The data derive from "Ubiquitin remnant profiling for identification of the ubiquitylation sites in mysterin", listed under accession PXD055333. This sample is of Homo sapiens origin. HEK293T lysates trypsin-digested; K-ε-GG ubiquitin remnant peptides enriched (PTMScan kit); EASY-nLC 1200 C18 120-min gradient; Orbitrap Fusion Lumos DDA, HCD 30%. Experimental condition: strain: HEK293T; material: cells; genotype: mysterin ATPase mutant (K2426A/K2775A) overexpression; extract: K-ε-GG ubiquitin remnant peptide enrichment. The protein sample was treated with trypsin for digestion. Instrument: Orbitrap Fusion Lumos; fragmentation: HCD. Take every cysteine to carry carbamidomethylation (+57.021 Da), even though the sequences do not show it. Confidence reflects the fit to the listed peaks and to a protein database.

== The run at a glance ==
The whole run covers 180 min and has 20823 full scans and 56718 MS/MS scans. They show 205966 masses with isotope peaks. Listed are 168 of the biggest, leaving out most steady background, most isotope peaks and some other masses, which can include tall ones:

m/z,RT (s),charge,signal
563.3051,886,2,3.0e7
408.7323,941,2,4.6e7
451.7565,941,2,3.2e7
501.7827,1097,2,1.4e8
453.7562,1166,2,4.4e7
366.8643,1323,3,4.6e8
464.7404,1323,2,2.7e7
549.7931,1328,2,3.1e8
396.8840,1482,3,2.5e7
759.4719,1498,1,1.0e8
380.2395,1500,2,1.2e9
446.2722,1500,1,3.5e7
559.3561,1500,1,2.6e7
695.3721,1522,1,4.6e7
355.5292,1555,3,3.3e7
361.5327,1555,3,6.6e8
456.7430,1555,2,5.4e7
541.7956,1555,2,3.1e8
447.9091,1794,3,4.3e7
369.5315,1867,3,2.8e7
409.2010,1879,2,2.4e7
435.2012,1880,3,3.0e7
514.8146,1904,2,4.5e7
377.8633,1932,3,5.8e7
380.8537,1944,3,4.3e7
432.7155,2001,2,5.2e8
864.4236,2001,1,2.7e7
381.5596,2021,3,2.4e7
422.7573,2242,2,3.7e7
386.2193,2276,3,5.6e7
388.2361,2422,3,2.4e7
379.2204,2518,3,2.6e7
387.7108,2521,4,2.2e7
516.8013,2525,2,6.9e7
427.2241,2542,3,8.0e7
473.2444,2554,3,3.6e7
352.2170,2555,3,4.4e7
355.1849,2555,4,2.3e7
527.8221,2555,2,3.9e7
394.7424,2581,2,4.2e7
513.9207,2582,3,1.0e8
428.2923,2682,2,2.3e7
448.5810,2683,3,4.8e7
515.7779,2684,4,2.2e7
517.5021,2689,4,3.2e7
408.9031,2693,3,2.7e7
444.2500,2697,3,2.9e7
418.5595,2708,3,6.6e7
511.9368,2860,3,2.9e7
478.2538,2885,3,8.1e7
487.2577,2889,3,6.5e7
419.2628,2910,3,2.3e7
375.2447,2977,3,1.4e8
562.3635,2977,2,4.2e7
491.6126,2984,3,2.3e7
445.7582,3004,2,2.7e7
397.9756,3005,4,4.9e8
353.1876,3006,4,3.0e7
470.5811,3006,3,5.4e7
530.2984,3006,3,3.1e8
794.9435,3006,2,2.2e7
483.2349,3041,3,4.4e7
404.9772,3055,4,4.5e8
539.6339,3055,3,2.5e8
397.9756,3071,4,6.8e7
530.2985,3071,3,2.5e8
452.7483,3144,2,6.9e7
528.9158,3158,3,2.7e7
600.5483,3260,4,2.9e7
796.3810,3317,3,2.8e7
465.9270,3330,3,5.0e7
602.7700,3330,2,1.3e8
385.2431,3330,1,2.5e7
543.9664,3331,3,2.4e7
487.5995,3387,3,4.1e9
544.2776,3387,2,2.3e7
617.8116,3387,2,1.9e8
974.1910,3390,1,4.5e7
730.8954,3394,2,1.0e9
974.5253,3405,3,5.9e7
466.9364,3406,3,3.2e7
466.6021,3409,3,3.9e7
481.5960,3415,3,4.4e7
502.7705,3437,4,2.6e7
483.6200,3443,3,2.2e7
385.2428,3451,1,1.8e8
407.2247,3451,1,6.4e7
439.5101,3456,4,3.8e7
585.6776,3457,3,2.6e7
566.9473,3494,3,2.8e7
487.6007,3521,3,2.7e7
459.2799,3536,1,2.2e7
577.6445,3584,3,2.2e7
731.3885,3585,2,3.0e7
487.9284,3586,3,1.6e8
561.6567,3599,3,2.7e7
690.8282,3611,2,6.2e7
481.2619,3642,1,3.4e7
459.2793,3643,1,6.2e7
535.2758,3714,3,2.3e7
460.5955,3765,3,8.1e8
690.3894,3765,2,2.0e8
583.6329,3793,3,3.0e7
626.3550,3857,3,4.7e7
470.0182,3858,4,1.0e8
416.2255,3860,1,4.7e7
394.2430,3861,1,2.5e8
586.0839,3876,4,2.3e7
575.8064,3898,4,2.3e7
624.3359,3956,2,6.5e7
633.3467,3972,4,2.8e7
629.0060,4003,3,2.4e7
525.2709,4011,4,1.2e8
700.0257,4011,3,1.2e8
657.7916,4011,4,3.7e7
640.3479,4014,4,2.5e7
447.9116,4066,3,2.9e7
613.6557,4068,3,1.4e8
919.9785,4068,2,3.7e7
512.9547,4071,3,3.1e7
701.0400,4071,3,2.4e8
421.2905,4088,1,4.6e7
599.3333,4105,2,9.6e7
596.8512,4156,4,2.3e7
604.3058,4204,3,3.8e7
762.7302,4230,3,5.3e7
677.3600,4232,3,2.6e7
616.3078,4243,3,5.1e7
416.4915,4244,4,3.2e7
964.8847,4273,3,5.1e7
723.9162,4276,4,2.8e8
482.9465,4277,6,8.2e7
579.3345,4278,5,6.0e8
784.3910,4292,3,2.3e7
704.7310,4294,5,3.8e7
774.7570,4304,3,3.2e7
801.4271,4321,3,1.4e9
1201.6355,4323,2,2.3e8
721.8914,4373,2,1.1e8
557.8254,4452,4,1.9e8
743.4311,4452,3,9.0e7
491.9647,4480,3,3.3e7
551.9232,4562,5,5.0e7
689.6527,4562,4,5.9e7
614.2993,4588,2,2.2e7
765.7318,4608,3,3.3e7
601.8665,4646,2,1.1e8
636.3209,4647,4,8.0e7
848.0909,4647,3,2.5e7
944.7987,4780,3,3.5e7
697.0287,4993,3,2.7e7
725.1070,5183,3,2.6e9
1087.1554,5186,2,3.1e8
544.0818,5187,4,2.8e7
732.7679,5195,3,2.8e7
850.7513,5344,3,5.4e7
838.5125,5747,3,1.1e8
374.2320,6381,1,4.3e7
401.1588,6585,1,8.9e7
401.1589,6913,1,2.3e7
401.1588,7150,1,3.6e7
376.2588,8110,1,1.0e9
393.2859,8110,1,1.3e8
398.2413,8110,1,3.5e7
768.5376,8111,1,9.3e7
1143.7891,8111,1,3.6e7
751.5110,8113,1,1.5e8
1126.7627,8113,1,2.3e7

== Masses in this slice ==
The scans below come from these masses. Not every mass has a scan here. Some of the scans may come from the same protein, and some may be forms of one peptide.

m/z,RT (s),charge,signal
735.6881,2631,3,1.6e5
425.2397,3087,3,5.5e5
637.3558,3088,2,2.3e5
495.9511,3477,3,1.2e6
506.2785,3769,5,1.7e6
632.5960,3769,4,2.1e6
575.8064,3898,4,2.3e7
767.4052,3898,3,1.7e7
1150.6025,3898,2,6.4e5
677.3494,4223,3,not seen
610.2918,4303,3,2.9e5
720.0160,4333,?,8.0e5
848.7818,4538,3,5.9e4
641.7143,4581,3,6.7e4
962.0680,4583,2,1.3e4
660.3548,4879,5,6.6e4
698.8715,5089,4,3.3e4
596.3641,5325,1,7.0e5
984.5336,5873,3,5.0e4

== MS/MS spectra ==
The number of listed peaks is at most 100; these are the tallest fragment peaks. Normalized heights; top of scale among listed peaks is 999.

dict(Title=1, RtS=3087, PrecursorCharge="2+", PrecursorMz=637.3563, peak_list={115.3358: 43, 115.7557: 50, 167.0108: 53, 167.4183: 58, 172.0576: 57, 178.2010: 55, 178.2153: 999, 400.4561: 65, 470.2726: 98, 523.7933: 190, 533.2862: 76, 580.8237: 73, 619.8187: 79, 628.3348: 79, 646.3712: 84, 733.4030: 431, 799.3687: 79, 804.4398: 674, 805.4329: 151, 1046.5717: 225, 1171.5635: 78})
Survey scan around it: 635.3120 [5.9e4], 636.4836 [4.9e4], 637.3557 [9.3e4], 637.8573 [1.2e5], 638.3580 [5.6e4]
Fragment matches: 533.2862: y(4); 646.3712: y(5) +I; 733.4030: y(6) +S; 804.4398: y(7) +A; 1046.5717: y(8) +K[GG]; 523.7933: y(8)^2+; 470.2726: b(3) +LNK[GG]
Candidate peptides:
* LNK[GG]ASINMLR (99%)
Source protein: Large ribosomal subunit protein uL30 (RPL7, P18124)

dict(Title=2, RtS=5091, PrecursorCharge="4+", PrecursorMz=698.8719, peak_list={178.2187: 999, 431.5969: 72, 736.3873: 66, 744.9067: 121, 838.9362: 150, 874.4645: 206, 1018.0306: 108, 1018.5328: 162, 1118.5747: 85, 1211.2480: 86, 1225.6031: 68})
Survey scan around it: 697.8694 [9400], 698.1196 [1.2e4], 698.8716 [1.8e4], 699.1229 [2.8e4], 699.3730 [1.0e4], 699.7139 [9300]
Fragment matches: 1118.5747: y(8); 744.9067: y(12)^2+; 838.9362: y(14)^2+ +ST; 874.4645: y(15)^2+ +A; 1018.0306: y(18)^2+ +SSL; 736.3873: y(12)-17^2+; 1018.5328: y(18)^2+ isotope
Candidate peptides:
* ATTLSNAVSSLASTGLSLTK[GG]VDEREK (55%)
* ATTLSNAVSSLASTGLSLTKVDEREK[GG] (5%)
Source protein: Phosphatidylinositol-binding clathrin assembly protein (PICALM, Q13492), if the peptide is right

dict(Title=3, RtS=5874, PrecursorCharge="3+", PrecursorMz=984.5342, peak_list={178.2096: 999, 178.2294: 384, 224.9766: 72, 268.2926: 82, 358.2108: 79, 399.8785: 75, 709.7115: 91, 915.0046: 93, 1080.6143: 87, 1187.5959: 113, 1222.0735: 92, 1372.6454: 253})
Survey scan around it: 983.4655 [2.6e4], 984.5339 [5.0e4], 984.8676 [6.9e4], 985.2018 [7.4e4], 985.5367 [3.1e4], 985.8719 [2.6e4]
Fragment matches: 358.2108: y(3) +NPK; 1187.5959: y(10); 1372.6454: y(12) +GQ
Candidate peptides:
* LK[GG]NTGLLLLSEVALGQCNELLEANPK (60%)
Source protein: Poly [ADP-ribose] polymerase 2 (PARP2, Q9UGN5), if the peptide is right

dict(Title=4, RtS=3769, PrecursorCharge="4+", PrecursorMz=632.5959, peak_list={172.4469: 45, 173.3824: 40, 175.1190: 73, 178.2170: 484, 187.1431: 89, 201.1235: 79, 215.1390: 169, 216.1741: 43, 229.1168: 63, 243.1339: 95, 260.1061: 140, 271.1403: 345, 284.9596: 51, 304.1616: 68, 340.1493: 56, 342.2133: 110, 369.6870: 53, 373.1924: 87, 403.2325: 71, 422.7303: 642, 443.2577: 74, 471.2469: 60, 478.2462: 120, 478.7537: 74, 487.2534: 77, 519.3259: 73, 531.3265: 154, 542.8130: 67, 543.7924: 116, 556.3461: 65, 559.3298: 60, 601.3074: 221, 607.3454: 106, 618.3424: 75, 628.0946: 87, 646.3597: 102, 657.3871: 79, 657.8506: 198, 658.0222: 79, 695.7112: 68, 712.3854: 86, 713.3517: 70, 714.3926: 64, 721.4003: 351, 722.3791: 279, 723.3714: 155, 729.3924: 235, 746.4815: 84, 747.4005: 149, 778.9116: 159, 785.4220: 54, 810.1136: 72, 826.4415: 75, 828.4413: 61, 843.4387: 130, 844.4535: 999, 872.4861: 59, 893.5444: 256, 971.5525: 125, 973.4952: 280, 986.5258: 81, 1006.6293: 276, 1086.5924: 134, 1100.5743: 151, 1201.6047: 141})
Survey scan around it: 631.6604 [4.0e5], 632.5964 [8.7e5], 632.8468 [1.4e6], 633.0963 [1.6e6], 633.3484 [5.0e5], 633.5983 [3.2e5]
Fragment matches: 175.1190: y(1) +R; 304.1616: y(2) +E; 403.2325: y(3) +V; 531.3265: y(4) +K; 646.3597: y(5) +D; 747.4005: y(6) +T; 844.4535: y(7) +P; 422.7303: y(7)^2+; 973.4952: y(8) +E; 487.2534: y(8)^2+; 1086.5924: y(9) +I; 543.7924: y(9)^2+; 1201.6047: y(10) +D; 601.3074: y(10)^2+; 657.8506: y(11)^2+ +I; 722.3791: y(12)^2+ +E; 778.9116: y(13)^2+ +I; 843.4387: y(14)^2+ +E; 986.5258: y(17)^2+ +TGK; 658.0222: y(17)^3+; 695.7112: y(18)^3+ +L; 729.3924: y(19)^3+ +T; 810.1136: y(20)^3+ +K[GG]; 342.2133: b(2) +VK[GG]; 443.2577: b(3) +T; 556.3461: b(4) +L; 657.3871: b(5) +T; 971.5525: b(8) +GKE; 607.3454: b(10)^2+ +IE; 721.4003: b(12)^2+ +ID; 826.4415: y(7)-18; 478.2462: y(8)-18^2+; 712.3854: b(12)-18^2+; 628.0946: parent-18^4+; 187.1431: internal TL-28; 201.1235: internal ID-28; 215.1390: internal TL; 229.1168: internal ID; 243.1339: internal EI; 471.2469: internal IEID
Candidate peptides:
* VK[GG]TLTGKEIEIDIEPTDKVER (99%)
Source protein: Ubiquitin-like protein NEDD8 (NEDD8, Q15843)

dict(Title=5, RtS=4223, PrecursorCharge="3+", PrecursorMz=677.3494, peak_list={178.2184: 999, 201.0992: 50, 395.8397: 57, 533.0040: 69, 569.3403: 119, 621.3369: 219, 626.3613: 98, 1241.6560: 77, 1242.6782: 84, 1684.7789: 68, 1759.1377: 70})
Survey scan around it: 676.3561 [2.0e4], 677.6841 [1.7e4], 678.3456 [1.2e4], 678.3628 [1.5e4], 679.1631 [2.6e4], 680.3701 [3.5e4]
Fragment matches: 569.3403: y(5); 626.3613: y(6) +G; 1241.6560: y(10); 621.3369: y(10)^2+
Candidate peptides:
* EPATINYPFEK[GG]GPLSPR (60%)
Source protein: NADH dehydrogenase [ubiquinone] iron-sulfur protein 8, mitochondrial (NDUFS8, O00217), if the peptide is right

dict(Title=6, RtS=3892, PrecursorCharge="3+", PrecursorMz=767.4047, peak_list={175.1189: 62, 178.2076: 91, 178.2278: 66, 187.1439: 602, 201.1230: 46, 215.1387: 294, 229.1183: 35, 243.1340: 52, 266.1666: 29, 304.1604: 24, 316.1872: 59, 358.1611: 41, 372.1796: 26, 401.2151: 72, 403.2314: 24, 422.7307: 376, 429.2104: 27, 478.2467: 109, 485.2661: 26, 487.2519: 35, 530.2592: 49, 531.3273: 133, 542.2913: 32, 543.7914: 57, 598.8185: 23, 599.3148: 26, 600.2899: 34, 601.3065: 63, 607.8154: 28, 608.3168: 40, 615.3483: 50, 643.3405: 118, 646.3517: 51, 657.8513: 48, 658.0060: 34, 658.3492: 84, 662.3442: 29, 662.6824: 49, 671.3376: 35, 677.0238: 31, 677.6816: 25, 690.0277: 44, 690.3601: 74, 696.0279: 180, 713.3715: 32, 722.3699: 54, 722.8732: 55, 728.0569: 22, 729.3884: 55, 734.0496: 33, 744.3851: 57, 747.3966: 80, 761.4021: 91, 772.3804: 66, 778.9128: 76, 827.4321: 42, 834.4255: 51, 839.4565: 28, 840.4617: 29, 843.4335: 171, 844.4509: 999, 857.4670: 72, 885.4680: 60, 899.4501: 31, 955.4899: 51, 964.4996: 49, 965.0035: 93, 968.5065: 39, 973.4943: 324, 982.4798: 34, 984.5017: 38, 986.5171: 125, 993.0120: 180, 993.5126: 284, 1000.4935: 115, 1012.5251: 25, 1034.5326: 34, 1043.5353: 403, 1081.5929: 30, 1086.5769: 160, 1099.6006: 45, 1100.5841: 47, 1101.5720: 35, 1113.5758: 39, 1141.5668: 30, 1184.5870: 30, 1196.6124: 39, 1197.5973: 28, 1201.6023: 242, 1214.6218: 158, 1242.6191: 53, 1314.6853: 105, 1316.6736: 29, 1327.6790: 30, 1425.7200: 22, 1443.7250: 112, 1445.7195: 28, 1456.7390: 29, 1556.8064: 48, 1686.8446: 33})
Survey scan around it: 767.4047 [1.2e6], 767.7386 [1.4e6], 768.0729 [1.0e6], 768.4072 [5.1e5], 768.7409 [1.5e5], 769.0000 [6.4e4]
Against scan 4, this peptide measures about 227.16 Da lighter. Shared peaks include that scan's y(9), y(9)^2+, y(10), y(10)^2+, y(11)^2+, y(12)^2+, y(13)^2+ and y(14)^2+. Shifted by that mass, divided by the ion's charge: that scan's b(8) to 744.3851 (b(6) here), b(12)^2+ to 607.8154 (b(10)^2+ here).
Fragment matches: 175.1189: y(1) +R; 304.1604: y(2) +E; 403.2314: y(3) +V; 531.3273: y(4) +K; 266.1666: y(4)^2+; 646.3517: y(5) +D; 747.3966: y(6) +T; 844.4509: y(7) +P; 422.7307: y(7)^2+; 973.4943: y(8) +E; 487.2519: y(8)^2+; 1086.5769: y(9) +I; 543.7914: y(9)^2+; 1201.6023: y(10) +D; 601.3065: y(10)^2+; 1314.6853: y(11) +I; 657.8513: y(11)^2+; 1443.7250: y(12) +E; 722.3699: y(12)^2+; 1556.8064: y(13) +I; 778.9128: y(13)^2+; 843.4335: y(14)^2+ +E; 964.4996: y(15)^2+ +K[GG]; 993.0120: y(16)^2+ +G; 662.3442: y(16)^3+; 1043.5353: y(17)^2+ +T; 696.0279: y(17)^3+; 215.1387: b(2) +TL; 316.1872: b(3) +T; 615.3483: b(5) +GK[GG]; 744.3851: b(6) +E; 857.4670: b(7) +I; 986.5171: b(8) +E; 1099.6006: b(9) +I; 1214.6218: b(10) +D; 607.8154: b(10)^2+; 1456.7390: b(12) +IE; 729.3884: y(6)-18; 827.4321: y(7)-17; 955.4899: y(8)-18; 478.2467: y(8)-18^2+; 1184.5870: y(10)-17; 1425.7200: y(12)-18; 713.3715: y(12)-18^2+; 834.4255: y(14)-18^2+; 984.5017: y(16)-17^2+; 1034.5326: y(17)-18^2+; 839.4565: b(7)-18; 968.5065: b(8)-18; 1081.5929: b(9)-18; 1196.6124: b(10)-18; 1197.5973: b(10)-17; 598.8185: b(10)-18^2+; 187.1439: a(2); 761.4021: parent-18^3+; 201.1230: internal ID-28; 229.1183: internal ID; 243.1340: internal EI; 358.1611: internal EID; 401.2151: internal TGK[GG]; 429.2104: internal GK[GG]E; 530.2592: internal TGK[GG]E; 542.2913: internal GK[GG]EI; 599.3148: b(10)-18^2+ isotope; 608.3168: b(10)^2+ isotope; 662.6824: y(16)^3+ isotope; 722.8732: y(12)^2+ isotope; 840.4617: b(7)-18 isotope; 965.0035: y(15)^2+ isotope; 993.5126: y(16)^2+ isotope
Candidate peptides:
* TLTGK[GG]EIEIDIEPTDKVER (99%)
Source protein: Ubiquitin-like protein NEDD8 (NEDD8, Q15843)

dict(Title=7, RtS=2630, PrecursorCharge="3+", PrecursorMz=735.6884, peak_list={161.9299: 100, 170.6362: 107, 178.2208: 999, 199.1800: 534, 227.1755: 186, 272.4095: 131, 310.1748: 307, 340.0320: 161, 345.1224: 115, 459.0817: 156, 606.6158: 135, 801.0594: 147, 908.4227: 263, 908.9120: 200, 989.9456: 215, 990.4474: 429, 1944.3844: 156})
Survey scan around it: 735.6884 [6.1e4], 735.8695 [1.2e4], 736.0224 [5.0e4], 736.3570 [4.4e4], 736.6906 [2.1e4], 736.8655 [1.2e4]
Fragment matches: 310.1748: y(2) +YK; 908.4227: y(15)^2+; 989.9456: y(16)^2+ +Y; 227.1755: b(2) +LI; 199.1800: a(2); 990.4474: y(16)^2+ isotope
Candidate peptides:
* LIYSGKQM[Oxidation]NDEK[GG]TAADYK (30%)
* LIYSGK[GG]QM[Oxidation]NDEKTAADYK (30%)
Source protein: Ubiquitin-like protein NEDD8 (NEDD8, Q15843), if the peptide is right

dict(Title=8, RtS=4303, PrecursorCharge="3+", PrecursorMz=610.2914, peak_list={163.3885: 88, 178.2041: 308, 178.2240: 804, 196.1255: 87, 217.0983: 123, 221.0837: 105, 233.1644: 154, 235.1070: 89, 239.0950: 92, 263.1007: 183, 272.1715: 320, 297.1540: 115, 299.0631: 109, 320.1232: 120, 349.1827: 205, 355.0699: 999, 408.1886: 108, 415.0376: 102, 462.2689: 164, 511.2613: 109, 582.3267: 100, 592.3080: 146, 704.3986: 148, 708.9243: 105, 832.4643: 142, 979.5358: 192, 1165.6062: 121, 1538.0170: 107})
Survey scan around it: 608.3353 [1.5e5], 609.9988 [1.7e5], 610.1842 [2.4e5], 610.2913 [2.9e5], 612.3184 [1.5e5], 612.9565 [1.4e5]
Fragment matches: 349.1827: y(3) +SSR; 462.2689: y(4) +I; 704.3986: y(5) +K[GG]; 832.4643: y(6) +Q; 979.5358: y(7) +F; 1165.6062: y(8) +W; 263.1007: b(2) +FD; 320.1232: b(3) +G; 235.1070: a(2)
Candidate peptides:
* FDGAEGSWFQK[GG]ISSR (99%)
Source protein: Rho guanine nucleotide exchange factor 1 (ARHGEF1, Q92888)

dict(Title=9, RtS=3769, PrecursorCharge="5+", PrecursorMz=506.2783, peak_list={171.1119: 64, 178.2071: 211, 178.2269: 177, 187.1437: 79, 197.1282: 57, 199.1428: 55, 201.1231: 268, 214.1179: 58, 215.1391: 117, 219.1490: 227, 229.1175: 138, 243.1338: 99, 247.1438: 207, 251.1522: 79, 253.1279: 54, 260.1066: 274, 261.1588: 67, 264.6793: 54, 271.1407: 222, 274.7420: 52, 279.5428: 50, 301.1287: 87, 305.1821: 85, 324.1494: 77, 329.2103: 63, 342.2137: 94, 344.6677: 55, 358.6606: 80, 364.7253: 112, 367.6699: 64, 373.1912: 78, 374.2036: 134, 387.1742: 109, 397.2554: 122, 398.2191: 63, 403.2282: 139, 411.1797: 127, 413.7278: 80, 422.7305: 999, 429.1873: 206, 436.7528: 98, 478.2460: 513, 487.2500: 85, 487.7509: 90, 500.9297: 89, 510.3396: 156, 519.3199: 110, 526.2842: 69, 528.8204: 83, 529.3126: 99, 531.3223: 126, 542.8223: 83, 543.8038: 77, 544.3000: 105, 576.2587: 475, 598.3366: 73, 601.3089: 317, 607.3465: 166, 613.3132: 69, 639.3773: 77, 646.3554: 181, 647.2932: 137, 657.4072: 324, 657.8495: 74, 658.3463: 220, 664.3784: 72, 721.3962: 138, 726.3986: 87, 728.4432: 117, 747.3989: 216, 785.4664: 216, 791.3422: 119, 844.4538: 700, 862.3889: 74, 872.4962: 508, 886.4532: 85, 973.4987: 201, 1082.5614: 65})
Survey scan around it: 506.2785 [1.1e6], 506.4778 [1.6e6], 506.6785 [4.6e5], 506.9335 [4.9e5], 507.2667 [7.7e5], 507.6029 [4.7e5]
The same neutral mass as scan 4, at another charge and at about the same time. The peaks in common include that scan's y(6), y(7), y(7)^2+, y(8), y(8)^2+, y(9)^2+, y(10)^2+ and y(11)^2+.
Fragment matches: 403.2282: y(3) +VER; 531.3223: y(4) +K; 646.3554: y(5) +D; 747.3989: y(6) +T; 374.2036: y(6)^2+; 844.4538: y(7) +P; 422.7305: y(7)^2+; 973.4987: y(8) +E; 487.2500: y(8)^2+; 543.8038: y(9)^2+ +I; 601.3089: y(10)^2+ +D; 657.8495: y(11)^2+ +I; 342.2137: b(2) +VK[GG]; 542.8223: b(9)^2+; 607.3465: b(10)^2+ +E; 721.3962: b(12)^2+ +ID; 413.7278: y(7)-18^2+; 478.2460: y(8)-18^2+; 639.3773: b(5)-18; 598.3366: b(10)-18^2+; 487.7509: y(8)^2+ isotope
Candidate peptides:
* VK[GG]TLTGKEIEIDIEPTDKVER (95%)
Source protein: Ubiquitin-like protein NEDD8 (NEDD8, Q15843)
Likely co-fragmented peptide: HYQFASGAFLHIK (3+, m/z 506.93): 301.1287: b(2); 397.2554: y(3); 429.1873: b(3); 510.3396: y(4); 576.2587: b(4); 647.2932: b(5); 657.4072: y(5); 728.4432: y(6); 785.4664: y(7); 862.3889: b(8); 872.4962: y(8)

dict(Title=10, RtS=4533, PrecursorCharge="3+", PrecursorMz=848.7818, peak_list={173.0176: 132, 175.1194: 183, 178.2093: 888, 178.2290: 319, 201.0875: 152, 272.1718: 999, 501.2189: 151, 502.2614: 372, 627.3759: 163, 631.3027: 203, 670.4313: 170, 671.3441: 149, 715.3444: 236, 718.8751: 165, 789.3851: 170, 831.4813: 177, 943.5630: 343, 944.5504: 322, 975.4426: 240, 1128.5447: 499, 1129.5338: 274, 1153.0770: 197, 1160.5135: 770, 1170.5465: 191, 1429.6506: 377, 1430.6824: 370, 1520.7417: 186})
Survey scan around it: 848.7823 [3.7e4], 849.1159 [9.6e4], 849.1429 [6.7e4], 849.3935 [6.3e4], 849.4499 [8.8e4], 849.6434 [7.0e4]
Fragment matches: 175.1194: y(1) +R; 502.2614: y(4) +PTE; 631.3027: y(5) +E; 975.4426: y(8) +NTE; 1160.5135: y(10) +GQ; 943.5630: b(7); 627.3759: b(10)-18^2+
Candidate peptides:
* LTK[GG]YPLLLQSIGQNTEEPTER (90%)
Source protein: Rho guanine nucleotide exchange factor 1 (ARHGEF1, Q92888)

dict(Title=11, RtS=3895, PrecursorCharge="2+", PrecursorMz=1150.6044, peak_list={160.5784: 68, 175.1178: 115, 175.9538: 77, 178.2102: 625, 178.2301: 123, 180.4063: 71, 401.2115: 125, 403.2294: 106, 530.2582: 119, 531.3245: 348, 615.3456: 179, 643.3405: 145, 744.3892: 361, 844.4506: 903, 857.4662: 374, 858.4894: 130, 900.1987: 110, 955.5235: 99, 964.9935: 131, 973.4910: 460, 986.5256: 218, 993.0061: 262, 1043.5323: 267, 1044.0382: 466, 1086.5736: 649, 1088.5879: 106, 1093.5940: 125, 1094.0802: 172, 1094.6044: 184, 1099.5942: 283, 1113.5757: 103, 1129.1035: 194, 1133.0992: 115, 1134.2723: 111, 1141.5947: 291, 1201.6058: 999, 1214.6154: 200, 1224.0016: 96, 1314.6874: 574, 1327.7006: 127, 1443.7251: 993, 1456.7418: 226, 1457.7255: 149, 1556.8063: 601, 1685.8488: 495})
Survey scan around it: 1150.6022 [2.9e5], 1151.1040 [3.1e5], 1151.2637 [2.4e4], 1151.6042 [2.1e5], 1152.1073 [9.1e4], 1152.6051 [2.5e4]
The same neutral mass as scan 6, at another charge and at about the same time. The peaks in common include scan 6's y(8), y(9), y(10), y(11), y(12), y(13), y(16)^2+ and y(17)^2+.
Fragment matches: 175.1178: y(1) +R; 403.2294: y(3) +VE; 531.3245: y(4) +K; 844.4506: y(7) +PTD; 973.4910: y(8) +E; 1086.5736: y(9) +I; 1201.6058: y(10) +D; 1314.6874: y(11) +I; 1443.7251: y(12) +E; 1556.8063: y(13) +I; 1685.8488: y(14) +E; 993.0061: y(16)^2+ +GK[GG]; 1043.5323: y(17)^2+ +T; 615.3456: b(5); 744.3892: b(6) +E; 857.4662: b(7) +I; 986.5256: b(8) +E; 1099.5942: b(9) +I; 1214.6154: b(10) +D; 1327.7006: b(11) +I; 1456.7418: b(12) +E; 1141.5947: parent-18^2+; 401.2115: internal TGK[GG]; 530.2582: internal TGK[GG]E; 1044.0382: y(17)^2+ isotope
Candidate peptides:
* TLTGK[GG]EIEIDIEPTDKVER (99%)
Source protein: Ubiquitin-like protein NEDD8 (NEDD8, Q15843)

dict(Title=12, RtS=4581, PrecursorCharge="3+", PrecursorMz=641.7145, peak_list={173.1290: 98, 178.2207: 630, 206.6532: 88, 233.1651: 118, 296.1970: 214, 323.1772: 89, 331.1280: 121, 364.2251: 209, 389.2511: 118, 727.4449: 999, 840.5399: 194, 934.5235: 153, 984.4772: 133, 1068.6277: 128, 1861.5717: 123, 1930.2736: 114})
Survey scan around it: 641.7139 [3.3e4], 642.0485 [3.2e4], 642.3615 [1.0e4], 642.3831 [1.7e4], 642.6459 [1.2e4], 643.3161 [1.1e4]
Fragment matches: 389.2511: y(2) +K[GG]K; 364.2251: y(5)^2+ +PQL; 840.5399: y(6) +I; 1068.6277: y(8) +DI; 727.4449: b(8); 296.1970: b(3)-18; 173.1290: a(2); 331.1280: internal SQD
Candidate peptides:
* VTLVVGASQDIIPQLK[GG]K (85%)
Source protein: Catechol O-methyltransferase (COMT, P21964)

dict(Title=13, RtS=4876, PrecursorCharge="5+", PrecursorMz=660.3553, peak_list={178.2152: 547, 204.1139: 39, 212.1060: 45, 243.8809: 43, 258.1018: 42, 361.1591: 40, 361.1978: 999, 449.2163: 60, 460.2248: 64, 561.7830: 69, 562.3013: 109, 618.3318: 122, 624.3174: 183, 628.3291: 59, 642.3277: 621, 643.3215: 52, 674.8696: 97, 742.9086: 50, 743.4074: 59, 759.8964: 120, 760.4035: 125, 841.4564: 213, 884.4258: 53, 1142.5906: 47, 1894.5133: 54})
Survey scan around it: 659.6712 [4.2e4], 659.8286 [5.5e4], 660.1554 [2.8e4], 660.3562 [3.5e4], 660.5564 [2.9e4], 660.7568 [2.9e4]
Fragment matches: 449.2163: y(4); 562.3013: y(5) +L; 759.8964: y(14)^2+; 561.7830: b(9)^2+; 618.3318: b(10)^2+ +L; 674.8696: b(11)^2+ +L; 841.4564: b(14)^2+ +LYG; 361.1591: y(3)-17; 760.4035: y(14)^2+ isotope
Candidate peptides:
* FINEDRLPHLLLYGPPGTGK[GG]TSTILACAK isolated at M+1 (90%)
Source protein: Replication factor C subunit 5 (RFC5, P40937)

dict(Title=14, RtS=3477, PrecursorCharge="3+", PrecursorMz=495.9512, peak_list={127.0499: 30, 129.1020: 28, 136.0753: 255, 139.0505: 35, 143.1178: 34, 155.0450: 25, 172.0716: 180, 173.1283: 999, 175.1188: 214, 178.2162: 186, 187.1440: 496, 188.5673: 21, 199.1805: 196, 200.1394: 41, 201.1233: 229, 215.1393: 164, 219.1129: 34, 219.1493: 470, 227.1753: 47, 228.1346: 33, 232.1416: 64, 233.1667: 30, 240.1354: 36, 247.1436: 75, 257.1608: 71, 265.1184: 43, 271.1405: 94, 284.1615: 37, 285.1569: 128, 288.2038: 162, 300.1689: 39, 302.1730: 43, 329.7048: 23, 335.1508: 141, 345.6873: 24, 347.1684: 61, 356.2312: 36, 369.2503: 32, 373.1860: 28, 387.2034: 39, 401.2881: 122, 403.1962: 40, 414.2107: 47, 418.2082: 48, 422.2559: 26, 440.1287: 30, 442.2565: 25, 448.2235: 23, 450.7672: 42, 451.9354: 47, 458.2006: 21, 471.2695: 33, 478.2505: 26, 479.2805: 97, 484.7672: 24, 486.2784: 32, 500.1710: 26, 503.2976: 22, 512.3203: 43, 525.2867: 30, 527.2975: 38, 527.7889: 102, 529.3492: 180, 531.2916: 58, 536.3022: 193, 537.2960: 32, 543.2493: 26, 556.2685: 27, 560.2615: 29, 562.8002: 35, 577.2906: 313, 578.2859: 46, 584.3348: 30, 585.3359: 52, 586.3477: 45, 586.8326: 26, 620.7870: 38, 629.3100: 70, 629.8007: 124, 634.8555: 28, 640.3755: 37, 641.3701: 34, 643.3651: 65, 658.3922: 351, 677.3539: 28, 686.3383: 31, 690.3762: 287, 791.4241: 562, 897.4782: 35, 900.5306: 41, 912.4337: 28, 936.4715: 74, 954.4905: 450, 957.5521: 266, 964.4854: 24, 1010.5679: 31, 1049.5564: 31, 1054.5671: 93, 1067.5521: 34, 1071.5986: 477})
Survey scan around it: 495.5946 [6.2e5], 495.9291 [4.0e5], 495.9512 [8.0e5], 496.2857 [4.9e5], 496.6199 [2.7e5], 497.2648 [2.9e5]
Fragment matches: 175.1188: y(1) +R; 288.2038: y(2) +L; 401.2881: y(3) +L; 529.3492: y(4) +Q; 658.3922: y(5) +E; 900.5306: y(6) +K[GG]; 450.7672: y(6)^2+; 957.5521: y(7) +G; 479.2805: y(7)^2+; 1071.5986: y(8) +N; 536.3022: y(8)^2+; 643.3651: y(10)^2+ +TI; 201.1233: b(2) +SL; 302.1730: b(3) +T; 512.3203: y(4)-17; 640.3755: y(5)-18; 641.3701: y(5)-17; 442.2565: y(6)-17^2+; 1054.5671: y(8)-17; 527.2975: y(8)-18^2+; 527.7889: y(8)-17^2+; 584.3348: y(9)-17^2+; 634.8555: y(10)-17^2+; 284.1615: b(3)-18; 1067.5521: b(9)-18; 173.1283: a(2); 285.1569: internal ING; 414.2107: internal NGK[GG]
Candidate peptides:
* SLTINGK[GG]EQLLR (99%)
Source protein: Isoform B of DnaJ homolog subfamily B member 6 (DNAJB6, O75190-2)

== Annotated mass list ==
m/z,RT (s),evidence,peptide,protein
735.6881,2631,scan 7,LIYSGKQM[Oxidation]NDEK[GG]TAADYK (only a guess),"NEDD8, if the peptide is right"
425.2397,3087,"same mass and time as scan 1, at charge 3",LNK[GG]ASINMLR,RPL7
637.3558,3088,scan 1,LNK[GG]ASINMLR,RPL7
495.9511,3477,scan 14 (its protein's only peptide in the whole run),SLTINGK[GG]EQLLR,DNAJB6 (rests on one peptide)
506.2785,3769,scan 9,VK[GG]TLTGKEIEIDIEPTDKVER,NEDD8
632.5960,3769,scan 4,VK[GG]TLTGKEIEIDIEPTDKVER,NEDD8
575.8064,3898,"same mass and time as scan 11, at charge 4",TLTGK[GG]EIEIDIEPTDKVER,NEDD8
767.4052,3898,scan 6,TLTGK[GG]EIEIDIEPTDKVER,NEDD8
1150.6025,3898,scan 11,TLTGK[GG]EIEIDIEPTDKVER,NEDD8
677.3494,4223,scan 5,EPATINYPFEK[GG]GPLSPR (uncertain),"NDUFS8, if the peptide is right"
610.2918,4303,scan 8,FDGAEGSWFQK[GG]ISSR,ARHGEF1
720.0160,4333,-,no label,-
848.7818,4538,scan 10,LTK[GG]YPLLLQSIGQNTEEPTER,ARHGEF1
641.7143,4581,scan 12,VTLVVGASQDIIPQLK[GG]K,COMT
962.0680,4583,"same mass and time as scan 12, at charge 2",VTLVVGASQDIIPQLK[GG]K,COMT
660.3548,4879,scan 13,FINEDRLPHLLLYGPPGTGK[GG]TSTILACAK isolated at M+1,RFC5
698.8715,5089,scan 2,ATTLSNAVSSLASTGLSLTK[GG]VDEREK (uncertain),"PICALM, if the peptide is right"
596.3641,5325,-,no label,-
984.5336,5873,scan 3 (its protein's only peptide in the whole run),LK[GG]NTGLLLLSEVALGQCNELLEANPK (uncertain),"PARP2, if the peptide is right (rests on one peptide)"

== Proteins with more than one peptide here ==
- Scans 4, 6, 9 and 11: 2 peptides of Ubiquitin-like protein NEDD8 (NEDD8, Q15843). These scans cover residues 5-25 of its 81 residues. Scan 7 may belong here too.
- Scans 8 and 10: 2 peptides of Rho guanine nucleotide exchange factor 1 (ARHGEF1, Q92888). These scans cover residues 500-514 and 565-585 of its 912 residues.